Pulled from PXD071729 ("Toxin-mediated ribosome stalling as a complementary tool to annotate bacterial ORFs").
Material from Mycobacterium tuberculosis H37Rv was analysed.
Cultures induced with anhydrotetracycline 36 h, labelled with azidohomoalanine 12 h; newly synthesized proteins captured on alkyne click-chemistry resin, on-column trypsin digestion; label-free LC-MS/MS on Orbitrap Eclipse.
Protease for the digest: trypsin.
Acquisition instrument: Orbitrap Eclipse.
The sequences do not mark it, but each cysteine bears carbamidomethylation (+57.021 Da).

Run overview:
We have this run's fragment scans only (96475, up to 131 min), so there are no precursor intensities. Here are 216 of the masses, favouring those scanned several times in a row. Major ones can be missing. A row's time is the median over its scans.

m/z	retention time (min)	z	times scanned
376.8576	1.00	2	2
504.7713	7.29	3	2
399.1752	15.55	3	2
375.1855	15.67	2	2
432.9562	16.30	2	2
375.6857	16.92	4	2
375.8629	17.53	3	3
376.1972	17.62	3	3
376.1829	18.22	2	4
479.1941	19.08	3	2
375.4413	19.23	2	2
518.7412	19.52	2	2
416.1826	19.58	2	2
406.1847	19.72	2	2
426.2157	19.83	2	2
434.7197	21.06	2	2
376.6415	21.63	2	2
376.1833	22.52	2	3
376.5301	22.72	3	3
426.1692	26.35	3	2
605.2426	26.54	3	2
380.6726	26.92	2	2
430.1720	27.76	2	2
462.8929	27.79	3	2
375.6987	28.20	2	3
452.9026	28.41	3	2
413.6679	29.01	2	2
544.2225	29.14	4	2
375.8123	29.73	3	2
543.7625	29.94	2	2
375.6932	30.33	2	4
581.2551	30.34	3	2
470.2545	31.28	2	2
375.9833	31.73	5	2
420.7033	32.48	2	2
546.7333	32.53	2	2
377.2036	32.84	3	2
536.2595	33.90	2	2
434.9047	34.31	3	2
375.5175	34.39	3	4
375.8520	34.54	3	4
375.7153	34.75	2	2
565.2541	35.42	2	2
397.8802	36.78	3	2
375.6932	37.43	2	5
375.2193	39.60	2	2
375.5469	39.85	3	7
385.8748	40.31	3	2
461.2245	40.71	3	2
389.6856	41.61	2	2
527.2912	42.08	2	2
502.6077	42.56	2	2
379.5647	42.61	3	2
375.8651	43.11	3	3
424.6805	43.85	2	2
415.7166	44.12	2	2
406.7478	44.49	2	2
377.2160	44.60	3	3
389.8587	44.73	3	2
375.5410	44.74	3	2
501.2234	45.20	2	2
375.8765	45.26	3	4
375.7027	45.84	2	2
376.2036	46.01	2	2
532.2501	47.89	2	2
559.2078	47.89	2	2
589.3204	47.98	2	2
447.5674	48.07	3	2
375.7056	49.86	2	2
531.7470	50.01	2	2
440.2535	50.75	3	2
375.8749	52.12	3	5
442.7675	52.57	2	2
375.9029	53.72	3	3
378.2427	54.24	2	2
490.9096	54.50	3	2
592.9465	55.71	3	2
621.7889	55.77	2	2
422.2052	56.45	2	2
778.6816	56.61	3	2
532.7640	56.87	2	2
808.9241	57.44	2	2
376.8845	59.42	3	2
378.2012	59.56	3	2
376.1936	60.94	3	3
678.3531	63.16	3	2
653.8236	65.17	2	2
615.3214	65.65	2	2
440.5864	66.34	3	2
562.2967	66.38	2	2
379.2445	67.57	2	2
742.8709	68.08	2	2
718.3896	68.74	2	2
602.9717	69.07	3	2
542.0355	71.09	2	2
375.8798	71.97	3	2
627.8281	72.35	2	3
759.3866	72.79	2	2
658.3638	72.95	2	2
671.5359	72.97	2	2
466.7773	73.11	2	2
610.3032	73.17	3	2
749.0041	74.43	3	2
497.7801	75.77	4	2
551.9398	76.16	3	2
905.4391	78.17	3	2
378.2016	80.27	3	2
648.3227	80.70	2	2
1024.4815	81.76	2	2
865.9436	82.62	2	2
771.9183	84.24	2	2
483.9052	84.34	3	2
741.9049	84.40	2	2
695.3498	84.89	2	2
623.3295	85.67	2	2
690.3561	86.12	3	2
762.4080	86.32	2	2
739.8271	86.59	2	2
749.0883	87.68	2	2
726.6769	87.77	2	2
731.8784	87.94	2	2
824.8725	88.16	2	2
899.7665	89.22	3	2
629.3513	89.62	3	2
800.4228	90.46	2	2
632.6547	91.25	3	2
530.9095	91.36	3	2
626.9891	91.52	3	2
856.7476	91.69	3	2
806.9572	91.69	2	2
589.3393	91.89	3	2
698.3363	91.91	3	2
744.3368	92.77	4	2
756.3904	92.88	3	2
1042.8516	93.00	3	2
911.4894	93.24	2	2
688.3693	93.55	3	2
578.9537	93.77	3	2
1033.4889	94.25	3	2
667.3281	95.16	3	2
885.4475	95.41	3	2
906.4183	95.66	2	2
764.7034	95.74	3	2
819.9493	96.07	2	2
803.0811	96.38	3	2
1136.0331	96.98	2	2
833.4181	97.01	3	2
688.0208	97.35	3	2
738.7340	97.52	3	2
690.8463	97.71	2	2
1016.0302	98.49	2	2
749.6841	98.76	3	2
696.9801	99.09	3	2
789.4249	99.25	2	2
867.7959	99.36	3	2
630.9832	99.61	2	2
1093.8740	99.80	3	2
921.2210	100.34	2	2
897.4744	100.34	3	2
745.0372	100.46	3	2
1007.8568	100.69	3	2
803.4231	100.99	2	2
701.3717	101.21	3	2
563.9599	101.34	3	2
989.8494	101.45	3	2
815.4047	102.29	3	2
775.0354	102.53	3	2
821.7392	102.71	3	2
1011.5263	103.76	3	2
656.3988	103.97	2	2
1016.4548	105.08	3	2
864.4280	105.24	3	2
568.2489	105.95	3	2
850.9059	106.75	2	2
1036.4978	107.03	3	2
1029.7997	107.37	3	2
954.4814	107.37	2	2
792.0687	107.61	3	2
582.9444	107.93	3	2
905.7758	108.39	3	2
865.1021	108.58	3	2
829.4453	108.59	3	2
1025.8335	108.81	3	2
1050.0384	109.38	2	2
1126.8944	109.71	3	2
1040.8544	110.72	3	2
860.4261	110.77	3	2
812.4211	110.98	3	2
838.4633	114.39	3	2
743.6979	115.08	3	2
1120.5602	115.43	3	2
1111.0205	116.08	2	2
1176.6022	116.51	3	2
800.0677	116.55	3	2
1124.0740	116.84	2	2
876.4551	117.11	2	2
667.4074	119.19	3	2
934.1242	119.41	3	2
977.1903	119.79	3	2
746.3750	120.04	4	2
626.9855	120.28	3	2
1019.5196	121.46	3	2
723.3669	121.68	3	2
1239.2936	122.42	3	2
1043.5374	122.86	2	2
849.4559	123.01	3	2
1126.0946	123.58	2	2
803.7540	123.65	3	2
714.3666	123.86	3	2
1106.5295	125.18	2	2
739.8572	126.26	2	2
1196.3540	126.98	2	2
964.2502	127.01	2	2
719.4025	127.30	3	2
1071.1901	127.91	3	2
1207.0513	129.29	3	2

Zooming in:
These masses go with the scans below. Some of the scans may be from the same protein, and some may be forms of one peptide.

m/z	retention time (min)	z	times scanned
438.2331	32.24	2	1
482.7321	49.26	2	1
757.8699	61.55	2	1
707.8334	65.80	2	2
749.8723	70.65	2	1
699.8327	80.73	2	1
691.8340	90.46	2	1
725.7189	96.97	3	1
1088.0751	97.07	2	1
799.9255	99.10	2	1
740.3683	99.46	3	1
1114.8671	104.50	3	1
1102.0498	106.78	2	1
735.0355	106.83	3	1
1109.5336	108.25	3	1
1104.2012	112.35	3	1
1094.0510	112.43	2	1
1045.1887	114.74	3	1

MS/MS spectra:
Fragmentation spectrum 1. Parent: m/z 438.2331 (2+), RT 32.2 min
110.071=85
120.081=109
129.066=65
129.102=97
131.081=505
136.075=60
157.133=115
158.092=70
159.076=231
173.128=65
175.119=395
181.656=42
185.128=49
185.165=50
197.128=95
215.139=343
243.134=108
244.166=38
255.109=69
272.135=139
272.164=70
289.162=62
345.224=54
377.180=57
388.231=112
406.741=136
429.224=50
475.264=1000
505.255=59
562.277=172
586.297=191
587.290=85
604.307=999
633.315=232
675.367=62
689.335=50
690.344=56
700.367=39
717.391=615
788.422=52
Explained peaks: 131.08 a2 | 157.13 internal AL-CO | 158.09 y1-NH3 | 159.08 b2 | 175.12 y1 | 185.13 internal AL | 244.17 a3 | 272.14 y2-NH3 | 272.16 b3 | 289.16 y2 | 388.23 y3 | 429.22 precursor-H2O²⁺ | 475.26 y4 | 586.30 y5-H2O | 604.31 y5 | 700.37 y6-NH3 | 717.39 y6 | 788.42 y7
Potential peptides: {"SALESVNR": "confident, 99%"}
Protein: Coproporphyrin III ferrochelatase (hemZ, A0A655CPF7)
Looks chimeric with: EIAGCVAR/2 at m/z 438.22, with 243.13 b2 | 345.22 y3 | 505.26 y4 | 562.28 y5 | 633.32 y6

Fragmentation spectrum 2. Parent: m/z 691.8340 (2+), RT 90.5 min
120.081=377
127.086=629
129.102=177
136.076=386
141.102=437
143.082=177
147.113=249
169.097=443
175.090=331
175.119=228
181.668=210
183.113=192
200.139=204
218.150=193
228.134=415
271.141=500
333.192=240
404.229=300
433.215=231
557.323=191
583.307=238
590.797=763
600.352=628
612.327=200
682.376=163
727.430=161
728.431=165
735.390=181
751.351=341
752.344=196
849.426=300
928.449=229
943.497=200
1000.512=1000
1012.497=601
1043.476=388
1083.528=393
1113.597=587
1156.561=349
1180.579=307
Explained peaks: 129.10 y1-H2O | 136.08 Y immonium | 147.11 y1 | 175.09 a2 | 200.14 y2-H2O | 218.15 y2 | 590.80 y10²⁺ | 735.39 y6 | 849.43 y7 | 1012.50 y8 | 1083.53 y9 | 1180.58 y10
Potential peptides: {"AMPAYNWMTVAK": "confident, 99%"}
Protein: Coproporphyrin III ferrochelatase (hemZ, A0A655CPF7)
Looks chimeric with: LNLDDMVTTAYK/2 at m/z 692.34, with 228.13 b2 | 583.31 y5 | 682.38 y6 | 928.45 y8 | 1043.48 y9 | 1156.56 y10

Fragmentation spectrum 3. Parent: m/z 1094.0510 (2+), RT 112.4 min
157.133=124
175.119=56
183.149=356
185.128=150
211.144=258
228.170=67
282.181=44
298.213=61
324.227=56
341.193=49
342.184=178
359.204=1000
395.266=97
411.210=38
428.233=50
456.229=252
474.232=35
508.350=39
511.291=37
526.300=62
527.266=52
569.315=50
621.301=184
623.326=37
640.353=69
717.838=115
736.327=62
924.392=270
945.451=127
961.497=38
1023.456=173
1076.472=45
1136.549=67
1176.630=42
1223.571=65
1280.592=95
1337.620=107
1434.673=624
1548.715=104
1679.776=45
Explained peaks: 157.13 a2 | 175.12 y1 | 183.15 internal LP-CO | 185.13 b2 | 211.14 internal LP | 298.21 b3 | 324.23 internal LLP | 341.19 y3-H2O | 342.18 internal PIM | 359.20 y3 | 395.27 b4 | 456.23 internal PIMN | 474.23 y4 | 508.35 b5 | 511.29 internal PGGSIV | 621.30 y5 | 717.84 y14²⁺ | 736.33 y6 | 924.39 y8 | 945.45 y18²⁺ | 1023.46 y9 | 1136.55 y10 | 1223.57 y11 | 1280.59 y12 | 1337.62 y13 | 1434.67 y14 | 1548.72 y15
Potential peptides: {"ALLPIMNPGGSIVGMDFDPSR": "confident, 99%"}
Protein: Coproporphyrin III ferrochelatase (hemZ, A0A655CPF7)

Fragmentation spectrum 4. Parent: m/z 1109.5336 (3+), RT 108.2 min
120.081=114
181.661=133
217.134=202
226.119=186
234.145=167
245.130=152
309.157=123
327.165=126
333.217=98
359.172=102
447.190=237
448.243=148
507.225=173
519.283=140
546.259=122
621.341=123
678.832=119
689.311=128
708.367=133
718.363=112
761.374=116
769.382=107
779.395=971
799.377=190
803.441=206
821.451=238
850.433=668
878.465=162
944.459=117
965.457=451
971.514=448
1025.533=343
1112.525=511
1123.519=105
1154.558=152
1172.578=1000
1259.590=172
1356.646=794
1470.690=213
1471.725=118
Explained peaks: 120.08 F immonium | 217.13 internal PF-CO | 226.12 internal PQ | 234.15 y2 | 245.13 internal PF | 309.16 internal PQT-H2O | 327.17 internal PQT | 333.22 y3 | 359.17 internal NPF | 447.19 internal DAPY | 448.24 y4 | 507.23 internal PFFD | 519.28 y5 | 546.26 internal PYADV | 621.34 b6 | 678.83 y12²⁺ | 708.37 b7 | 761.37 y7-H2O | 769.38 b15-H2O²⁺ | 779.40 y7 | 803.44 b8-H2O | 821.45 b8 | 850.43 y8 | 878.47 b9 | 965.46 y9 | 1025.53 b10 | 1112.53 y10 | 1154.56 b11-H2O | 1172.58 b11 | 1259.59 y11 | 1356.65 y12 | 1470.69 y13
Potential peptides: {"LDGVVHSIGFM[+15.9949]PQTGMGINPFFDAPYADVSK": "confident, 98%"}
Protein: Coproporphyrin III ferrochelatase (hemZ, A0A655CPF7)

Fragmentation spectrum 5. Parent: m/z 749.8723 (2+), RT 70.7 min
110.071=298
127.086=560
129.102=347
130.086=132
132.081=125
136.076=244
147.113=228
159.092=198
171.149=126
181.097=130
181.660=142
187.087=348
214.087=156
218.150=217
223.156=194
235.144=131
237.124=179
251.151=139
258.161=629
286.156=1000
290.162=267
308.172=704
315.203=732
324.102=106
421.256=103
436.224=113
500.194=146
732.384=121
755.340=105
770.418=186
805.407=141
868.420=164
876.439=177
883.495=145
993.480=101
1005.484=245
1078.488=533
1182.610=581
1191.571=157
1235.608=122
Explained peaks: 110.07 H immonium | 129.10 y1-H2O | 130.09 y1-NH3 | 136.08 Y immonium | 147.11 y1 | 218.15 y2 | 290.16 b3-H2O | 308.17 b3 | 421.26 b4 | 436.22 y4 | 1078.49 y10 | 1191.57 y11
Potential peptides: {"GIHISAYSYASMAK": "fairly confident, 90%"}
Protein: Coproporphyrin III ferrochelatase (hemZ, A0A655CPF7)
Looks chimeric with: VWVYCGNGKPSDLGGNNLPAK/3 at m/z 749.37, with 286.16 b2 | 315.20 y3 | 770.42 y8 | 883.50 y9 | 1182.61 y12

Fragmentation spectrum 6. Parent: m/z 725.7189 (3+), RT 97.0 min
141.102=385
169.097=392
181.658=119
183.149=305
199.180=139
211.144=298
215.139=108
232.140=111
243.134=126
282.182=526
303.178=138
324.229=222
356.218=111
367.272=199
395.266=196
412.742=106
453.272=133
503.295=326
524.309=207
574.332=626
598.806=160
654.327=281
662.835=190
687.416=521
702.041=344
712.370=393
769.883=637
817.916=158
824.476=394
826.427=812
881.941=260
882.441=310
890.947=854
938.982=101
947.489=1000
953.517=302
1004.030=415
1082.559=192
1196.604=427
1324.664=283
Explained peaks: 141.10 a2 | 169.10 b2 | 183.15 internal PL-CO | 211.14 internal PL | 215.14 internal LE-CO | 232.14 y2 | 243.13 internal LE | 282.18 b3 | 303.18 y3 | 324.23 internal PLL | 356.22 internal LLE | 367.27 a4 | 395.27 b4 | 412.74 y8²⁺ | 453.27 internal PLLE | 503.30 y5 | 524.31 b5 | 574.33 y6 | 598.81 y11²⁺ | 654.33 y12-NH3²⁺ | 662.84 y12²⁺ | 687.42 y7 | 702.04 y19³⁺ | 712.37 y13²⁺ | 769.88 y14²⁺ | 817.92 y15-NH3²⁺ | 824.48 y8 | 826.43 y15²⁺ | 881.94 y16-H2O²⁺ | 882.44 y16-NH3²⁺ | 890.95 y16²⁺ | 938.98 y17-NH3²⁺ | 947.49 y17²⁺ | 953.52 y9 | 1004.03 y18²⁺ | 1082.56 y10 | 1196.60 y11 | 1324.66 y12
Potential peptides: {"APLLELDVQNEEHLASLAGR": "confident, 99%"}
Protein: Coproporphyrin III ferrochelatase (hemZ, A0A655CPF7)

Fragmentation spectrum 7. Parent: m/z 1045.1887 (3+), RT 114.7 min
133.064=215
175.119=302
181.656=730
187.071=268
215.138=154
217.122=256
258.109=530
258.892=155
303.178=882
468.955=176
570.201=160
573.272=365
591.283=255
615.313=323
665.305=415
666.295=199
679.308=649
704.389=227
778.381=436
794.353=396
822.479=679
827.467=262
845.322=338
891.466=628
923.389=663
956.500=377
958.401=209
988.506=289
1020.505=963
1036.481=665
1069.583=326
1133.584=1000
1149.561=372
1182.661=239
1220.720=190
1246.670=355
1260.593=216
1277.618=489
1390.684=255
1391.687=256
Explained peaks: 175.12 y1 | 215.14 b2 | 258.11 internal EAG | 303.18 y2 | 573.27 b6-H2O | 591.28 b6 | 665.31 y5 | 794.35 y6 | 923.39 y7 | 988.51 b11 | 1036.48 y8 | 1149.56 y9 | 1260.59 y10-NH3 | 1277.62 y10 | 1390.68 y11 | 1391.69 y11 M+1
Potential peptides: {"TLAM[+15.9949]SAIVGGALGEEAGAQIQLLEEGW[+3.9949]DQR": "tentative, 40%"}
Protein: Coproporphyrin III ferrochelatase (hemZ, A0A655CPF7), if the peptide is right

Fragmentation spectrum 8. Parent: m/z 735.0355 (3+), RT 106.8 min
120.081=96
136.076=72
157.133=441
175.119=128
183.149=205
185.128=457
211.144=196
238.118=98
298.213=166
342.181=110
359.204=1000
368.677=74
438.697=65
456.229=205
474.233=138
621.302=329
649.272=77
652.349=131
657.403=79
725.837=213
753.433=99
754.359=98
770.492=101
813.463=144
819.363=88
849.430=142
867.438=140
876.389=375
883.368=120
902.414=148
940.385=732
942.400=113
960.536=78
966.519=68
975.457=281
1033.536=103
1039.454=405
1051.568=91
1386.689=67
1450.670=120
Against scan 3, this peptide measures about 16.00 Da heavier. The peaks in common include scan 3's b2, b3, y1, y3, y4 and y5. Shifted by that mass, divided by the ion's charge: scan 3's y8 to 940.39, y9 to 1039.45, y14 to 1450.67, y14²⁺ to 725.84.
Explained peaks: 120.08 F immonium | 157.13 a2 | 175.12 y1 | 183.15 internal LP-CO | 185.13 b2 | 211.14 internal LP | 298.21 b3 | 342.18 y3-NH3 | 359.20 y3 | 456.23 internal PIMN | 474.23 y4 | 621.30 y5 | 725.84 y14²⁺ | 753.43 b7 | 819.36 y7-CH4SO | 876.39 y8-CH4SO | 883.37 y7 | 940.39 y8 | 975.46 y9-CH4SO | 1039.45 y9 | 1051.57 b11 | 1450.67 y14
Potential peptides: {"ALLPIMNPGGSIVGM[+15.9949]DFDPSR": "confident, 99%"}
Protein: Coproporphyrin III ferrochelatase (hemZ, A0A655CPF7)

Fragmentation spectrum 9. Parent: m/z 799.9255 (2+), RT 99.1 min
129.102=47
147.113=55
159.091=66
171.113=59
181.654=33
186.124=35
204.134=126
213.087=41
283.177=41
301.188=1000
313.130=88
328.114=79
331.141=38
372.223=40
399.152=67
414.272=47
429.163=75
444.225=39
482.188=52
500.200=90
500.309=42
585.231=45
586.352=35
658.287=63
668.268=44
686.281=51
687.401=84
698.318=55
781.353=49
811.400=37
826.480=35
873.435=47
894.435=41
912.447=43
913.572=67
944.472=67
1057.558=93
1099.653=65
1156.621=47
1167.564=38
Explained peaks: 129.10 y1-H2O | 147.11 y1 | 159.09 W immonium | 414.27 y4 | 586.35 y6 | 1167.56 b11-H2O
Potential peptides: {"APIGWNMKDATPVAK": "tentative, 55%"}
Protein: Coproporphyrin III ferrochelatase (hemZ, A0A655CPF7), if the peptide is right

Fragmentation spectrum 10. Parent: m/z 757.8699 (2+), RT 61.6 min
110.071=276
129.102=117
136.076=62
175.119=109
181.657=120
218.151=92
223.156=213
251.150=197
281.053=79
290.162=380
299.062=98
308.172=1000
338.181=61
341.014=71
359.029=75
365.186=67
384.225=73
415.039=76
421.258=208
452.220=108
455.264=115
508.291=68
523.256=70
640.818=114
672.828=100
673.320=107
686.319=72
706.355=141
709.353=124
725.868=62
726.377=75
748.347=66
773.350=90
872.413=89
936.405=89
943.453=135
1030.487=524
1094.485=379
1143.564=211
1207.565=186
Against scan 5, the neutral mass is about 16.00 Da heavier. Recurring here: scan 5's b3, b4 and y2. Moved by the same mass: scan 5's y4 to 452.22, y10 to 1094.49, y11 to 1207.57.
Explained peaks: 110.07 H immonium | 129.10 y1-H2O | 136.08 Y immonium | 218.15 y2 | 223.16 internal IH-CO | 251.15 internal IH | 290.16 b3-H2O | 308.17 b3 | 338.18 internal HIS | 365.19 y3 | 421.26 b4 | 452.22 y4 | 508.29 b5 | 523.26 y5 | 640.82 y12-CH4SO²⁺ | 672.83 y12²⁺ | 686.32 y6 | 709.35 y7-CH4SO | 725.87 precursor-CH4SO²⁺ | 726.38 precursor-CH4SO²⁺ M+1 | 773.35 y7 | 872.41 y8-CH4SO | 936.41 y8 | 943.45 y9-CH4SO | 1030.49 y10-CH4SO | 1094.49 y10 | 1143.56 y11-CH4SO | 1207.57 y11
Potential peptides: {"GIHISAYSYASM[+15.9949]AK": "confident, 99%"}
Protein: Coproporphyrin III ferrochelatase (hemZ, A0A655CPF7)

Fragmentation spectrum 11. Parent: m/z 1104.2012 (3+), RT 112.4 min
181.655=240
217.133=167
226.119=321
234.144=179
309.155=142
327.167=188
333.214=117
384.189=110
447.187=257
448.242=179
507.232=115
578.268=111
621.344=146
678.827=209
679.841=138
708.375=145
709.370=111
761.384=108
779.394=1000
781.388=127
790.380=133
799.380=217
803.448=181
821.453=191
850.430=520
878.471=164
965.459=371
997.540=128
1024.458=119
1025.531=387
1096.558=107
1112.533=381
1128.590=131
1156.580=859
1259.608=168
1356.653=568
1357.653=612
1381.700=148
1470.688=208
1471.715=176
Relative to scan 4, this peptide measures about 16.00 Da lighter. Shared peaks include scan 4's y7, y8, y9, y10, y11, y12, y12²⁺ and y13. Shifted by that mass: scan 4's b11 to 1156.58.
Explained peaks: 226.12 internal PQ | 234.14 y2 | 309.16 internal PQT-H2O | 327.17 internal PQT | 333.21 y3 | 384.19 internal PQTG | 447.19 internal DAPY | 448.24 y4 | 621.34 b6 | 678.83 y12²⁺ | 708.38 b7 | 761.38 y7-H2O | 779.39 y7 | 803.45 b8-H2O | 821.45 b8 | 850.43 y8 | 878.47 b9 | 965.46 y9 | 1025.53 b10 | 1112.53 y10 | 1128.59 a11 | 1156.58 b11 | 1259.61 y11 | 1356.65 y12 | 1357.65 y12 M+1 | 1381.70 b13 | 1470.69 y13
Potential peptides: {"LDGVVHSIGFMPQTGMGINPFFDAPYADVSK": "confident, 99%"}
Protein: Coproporphyrin III ferrochelatase (hemZ, A0A655CPF7)

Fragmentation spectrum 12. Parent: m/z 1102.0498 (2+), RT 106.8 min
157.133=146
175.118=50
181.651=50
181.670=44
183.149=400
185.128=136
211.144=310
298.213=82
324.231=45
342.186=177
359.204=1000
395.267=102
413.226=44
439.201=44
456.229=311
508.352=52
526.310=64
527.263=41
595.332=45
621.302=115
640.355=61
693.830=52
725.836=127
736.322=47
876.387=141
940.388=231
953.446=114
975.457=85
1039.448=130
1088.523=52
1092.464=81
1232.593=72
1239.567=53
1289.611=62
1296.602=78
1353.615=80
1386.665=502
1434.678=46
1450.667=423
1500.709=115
Same neutral mass as scan 8, in a different charge state and at about the same time. Shared peaks include scan 8's b3, y1, y3, y5, y8, y9, y14 and y14²⁺.
Explained peaks: 157.13 a2 | 175.12 y1 | 183.15 internal LP-CO | 185.13 b2 | 211.14 internal LP | 298.21 b3 | 324.23 internal LLP | 342.19 internal PIM | 359.20 y3 | 395.27 b4 | 456.23 y4-H2O | 508.35 b5 | 621.30 y5 | 725.84 y14²⁺ | 736.32 y6 | 876.39 y8-CH4SO | 940.39 y8 | 953.45 y18²⁺ | 975.46 y9-CH4SO | 1039.45 y9 | 1232.59 y12-CH4SO | 1239.57 y11 | 1289.61 y13-CH4SO | 1296.60 y12 | 1353.62 y13 | 1386.67 y14-CH4SO | 1450.67 y14 | 1500.71 y15-CH4SO
Potential peptides: {"ALLPIMNPGGSIVGM[+15.9949]DFDPSR": "confident, 99%"}
Protein: Coproporphyrin III ferrochelatase (hemZ, A0A655CPF7)

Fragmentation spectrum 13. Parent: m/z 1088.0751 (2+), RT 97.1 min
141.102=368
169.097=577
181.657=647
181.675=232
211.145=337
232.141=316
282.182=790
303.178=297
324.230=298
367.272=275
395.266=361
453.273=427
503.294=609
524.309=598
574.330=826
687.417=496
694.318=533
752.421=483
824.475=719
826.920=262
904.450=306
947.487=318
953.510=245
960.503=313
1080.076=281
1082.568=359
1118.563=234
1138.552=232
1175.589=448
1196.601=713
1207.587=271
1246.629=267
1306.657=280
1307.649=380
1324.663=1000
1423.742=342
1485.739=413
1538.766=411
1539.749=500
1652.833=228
The same neutral mass as scan 6, at another charge and at about the same time. The peaks in common include scan 6's y6, y7, y8, y9, y10, y11, y12 and y17²⁺.
Explained peaks: 141.10 a2 | 169.10 b2 | 211.15 internal PL | 232.14 y2 | 282.18 b3 | 303.18 y3 | 324.23 internal PLL | 367.27 a4 | 395.27 b4 | 453.27 internal PLLE | 503.29 y5 | 524.31 b5 | 574.33 y6 | 687.42 y7 | 752.42 b7 | 824.48 y8 | 947.49 y17²⁺ | 953.51 y9 | 1082.57 y10 | 1196.60 y11 | 1306.66 y12-H2O | 1307.65 y12-NH3 | 1324.66 y12 | 1423.74 y13 | 1538.77 y14
Potential peptides: {"APLLELDVQNEEHLASLAGR": "confident, 99%"}
Protein: Coproporphyrin III ferrochelatase (hemZ, A0A655CPF7)

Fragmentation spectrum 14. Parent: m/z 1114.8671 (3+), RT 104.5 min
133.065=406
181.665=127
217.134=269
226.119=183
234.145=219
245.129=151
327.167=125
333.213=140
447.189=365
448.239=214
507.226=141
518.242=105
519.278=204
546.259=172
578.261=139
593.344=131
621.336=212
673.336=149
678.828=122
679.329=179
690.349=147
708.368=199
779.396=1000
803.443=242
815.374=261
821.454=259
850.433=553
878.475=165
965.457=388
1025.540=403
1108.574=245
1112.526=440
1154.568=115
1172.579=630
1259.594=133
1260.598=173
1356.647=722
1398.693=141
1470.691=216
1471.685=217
Relative to scan 4, this peptide measures about 16.00 Da heavier. Shared peaks include scan 4's y7, y8, y9, y10, y11, y12, y12²⁺ and y13.
Explained peaks: 217.13 internal PF-CO | 226.12 internal PQ | 234.15 y2 | 245.13 internal PF | 327.17 internal PQT | 333.21 y3 | 447.19 internal DAPY | 448.24 y4 | 507.23 internal PFFD | 519.28 y5 | 546.26 internal PYADV | 578.26 internal PFFDA | 593.34 a6 | 621.34 b6 | 678.83 y12²⁺ | 679.33 y12²⁺ M+1 | 708.37 b7 | 779.40 y7 | 803.44 b8-H2O | 821.45 b8 | 850.43 y8 | 878.48 b9 | 965.46 y9 | 1025.54 b10 | 1108.57 b11-CH4SO | 1112.53 y10 | 1154.57 b11-H2O | 1172.58 b11 | 1259.59 y11 | 1260.60 y11 M+1 | 1356.65 y12 | 1470.69 y13 | 1471.69 y13 M+1
Potential peptides: {"LDGVVHSIGFM[+15.9949]PQTGM[+15.9949]GINPFFDAPYADVSK": "confident, 99%"}
Protein: Coproporphyrin III ferrochelatase (hemZ, A0A655CPF7)

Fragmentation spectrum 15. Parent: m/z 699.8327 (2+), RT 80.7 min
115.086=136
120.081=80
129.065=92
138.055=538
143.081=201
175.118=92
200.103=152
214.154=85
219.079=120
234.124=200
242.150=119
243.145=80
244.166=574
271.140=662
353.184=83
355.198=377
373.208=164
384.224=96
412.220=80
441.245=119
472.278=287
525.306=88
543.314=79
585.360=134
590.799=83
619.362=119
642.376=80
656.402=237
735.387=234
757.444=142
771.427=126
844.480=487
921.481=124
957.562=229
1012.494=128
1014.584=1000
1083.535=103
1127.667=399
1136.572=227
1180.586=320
Compared with scan 2, the neutral mass is about 16.00 Da heavier. The peaks in common include that scan's y6, y8, y9, y10 and y10²⁺.
Explained peaks: 219.08 b2 | 590.80 y10²⁺ | 735.39 y6 | 1012.49 y8 | 1083.54 y9 | 1180.59 y10
Potential peptides: {"AM[+15.9949]PAYNWMTVAK": "fairly confident, 90%"}
Protein: Coproporphyrin III ferrochelatase (hemZ, A0A655CPF7)
Looks chimeric with: AAQLGLSTAIVEPK/2 at m/z 699.40, with 143.08 b2 | 244.17 y2 | 271.14 b3 | 373.21 y3 | 384.22 b4 | 441.25 b5 | 472.28 y4 | 585.36 y5 | 656.40 y6 | 757.44 y7 | 844.48 y8 | 957.56 y9 | 1014.58 y10 | 1127.67 y11

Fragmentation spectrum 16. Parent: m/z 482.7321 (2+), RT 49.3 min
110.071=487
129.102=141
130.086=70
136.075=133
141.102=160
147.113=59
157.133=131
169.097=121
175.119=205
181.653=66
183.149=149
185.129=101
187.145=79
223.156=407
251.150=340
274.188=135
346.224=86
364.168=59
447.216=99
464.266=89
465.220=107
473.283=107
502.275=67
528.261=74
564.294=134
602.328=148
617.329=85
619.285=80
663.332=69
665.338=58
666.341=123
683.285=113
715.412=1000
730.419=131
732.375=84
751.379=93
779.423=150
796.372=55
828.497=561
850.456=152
Explained peaks: 129.10 y1-H2O | 130.09 y1-NH3 | 141.10 a2 | 147.11 y1 | 169.10 b2 | 447.22 y7²⁺ | 619.29 y5-CH4SO | 683.29 y5 | 732.38 y6-CH4SO | 796.37 y6
Potential peptides: {"APIGW[+31.9898]NM[+15.9949]K": "tentative, 40%"}
Protein: Coproporphyrin III ferrochelatase (hemZ, A0A655CPF7), if the peptide is right

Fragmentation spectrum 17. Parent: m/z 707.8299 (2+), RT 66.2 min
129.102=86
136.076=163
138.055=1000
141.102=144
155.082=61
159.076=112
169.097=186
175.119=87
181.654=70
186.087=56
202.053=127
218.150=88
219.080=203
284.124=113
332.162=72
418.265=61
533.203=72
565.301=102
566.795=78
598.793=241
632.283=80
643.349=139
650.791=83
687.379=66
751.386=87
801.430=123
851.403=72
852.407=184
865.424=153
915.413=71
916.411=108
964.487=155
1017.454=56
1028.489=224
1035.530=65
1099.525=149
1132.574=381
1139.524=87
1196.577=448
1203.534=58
Against scan 15, this peptide measures about 15.99 Da heavier. Recurring here: that scan's b2. Shifted by that mass, divided by the ion's charge: that scan's y6 to 751.39, y8 to 1028.49, y9 to 1099.53, y10 to 1196.58, y10²⁺ to 598.79.
Explained peaks: 129.10 y1-H2O | 136.08 Y immonium | 155.08 b2-CH4SO | 218.15 y2 | 219.08 b2 | 332.16 internal PAY | 418.27 y4 | 565.30 y5 | 566.80 y10-CH4SO²⁺ | 598.79 y10²⁺ | 632.28 internal PAYNW | 687.38 y6-CH4SO | 751.39 y6 | 801.43 y7-CH4SO | 865.42 y7 | 964.49 y8-CH4SO | 1028.49 y8 | 1035.53 y9-CH4SO | 1099.53 y9 | 1132.57 y10-CH4SO | 1196.58 y10
Potential peptides: {"AM[+15.9949]PAYNWM[+15.9949]TVAK": "confident, 99%"}
Protein: Coproporphyrin III ferrochelatase (hemZ, A0A655CPF7)

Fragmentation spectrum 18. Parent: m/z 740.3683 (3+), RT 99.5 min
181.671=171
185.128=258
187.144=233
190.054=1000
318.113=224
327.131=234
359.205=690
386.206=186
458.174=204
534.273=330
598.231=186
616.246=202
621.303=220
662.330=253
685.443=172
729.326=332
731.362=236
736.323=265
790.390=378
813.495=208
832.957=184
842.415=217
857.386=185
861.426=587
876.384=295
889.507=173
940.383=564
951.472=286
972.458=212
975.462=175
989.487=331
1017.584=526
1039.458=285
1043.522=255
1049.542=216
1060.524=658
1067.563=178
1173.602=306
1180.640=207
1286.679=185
Against scan 12, this peptide measures about 16.00 Da heavier. Shared peaks include scan 12's b2, y3, y5, y6, y8 and y9.
Explained peaks: 185.13 b2 | 359.21 y3 | 621.30 y5 | 736.32 y6 | 876.38 y8-CH4SO | 940.38 y8 | 1039.46 y9 | 1049.54 b11-H2O | 1067.56 b11 | 1180.64 b12
Potential peptides: {"ALLPIM[+15.9949]NPGGSIVGM[+15.9949]DFDPSR": "fairly confident, 90%"}
Protein: Coproporphyrin III ferrochelatase (hemZ, A0A655CPF7)

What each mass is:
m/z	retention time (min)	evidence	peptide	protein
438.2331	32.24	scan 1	SALESVNR	hemZ
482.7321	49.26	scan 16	APIGW[+31.9898]NM[+15.9949]K (only a guess)	hemZ, if the peptide is right
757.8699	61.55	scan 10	GIHISAYSYASM[+15.9949]AK	hemZ
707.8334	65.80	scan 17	AM[+15.9949]PAYNWM[+15.9949]TVAK	hemZ
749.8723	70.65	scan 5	GIHISAYSYASMAK	hemZ
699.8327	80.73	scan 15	AM[+15.9949]PAYNWMTVAK	hemZ
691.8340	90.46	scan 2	AMPAYNWMTVAK	hemZ
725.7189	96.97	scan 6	APLLELDVQNEEHLASLAGR	hemZ
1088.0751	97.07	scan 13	APLLELDVQNEEHLASLAGR	hemZ
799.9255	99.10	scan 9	APIGWNMKDATPVAK (uncertain)	hemZ, if the peptide is right
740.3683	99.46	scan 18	ALLPIM[+15.9949]NPGGSIVGM[+15.9949]DFDPSR	hemZ
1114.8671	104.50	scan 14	LDGVVHSIGFM[+15.9949]PQTGM[+15.9949]GINPFFDAPYADVSK	hemZ
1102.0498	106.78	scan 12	ALLPIMNPGGSIVGM[+15.9949]DFDPSR	hemZ
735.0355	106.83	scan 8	ALLPIMNPGGSIVGM[+15.9949]DFDPSR	hemZ
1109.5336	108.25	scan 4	LDGVVHSIGFM[+15.9949]PQTGMGINPFFDAPYADVSK	hemZ
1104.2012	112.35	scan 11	LDGVVHSIGFMPQTGMGINPFFDAPYADVSK	hemZ
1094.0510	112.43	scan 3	ALLPIMNPGGSIVGMDFDPSR	hemZ
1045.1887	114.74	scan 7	TLAM[+15.9949]SAIVGGALGEEAGAQIQLLEEGW[+3.9949]DQR (only a guess)	hemZ, if the peptide is right

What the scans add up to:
- Scans 1, 2, 3, 4, 5, 6, 8, 10, 11, 12, 13, 14, 15, 17 and 18: 6 peptides of Coproporphyrin III ferrochelatase (hemZ, A0A655CPF7). These scans cover residues 58-77 and 88-173 of its 610 residues. Scans 7, 9 and 16 may belong here too.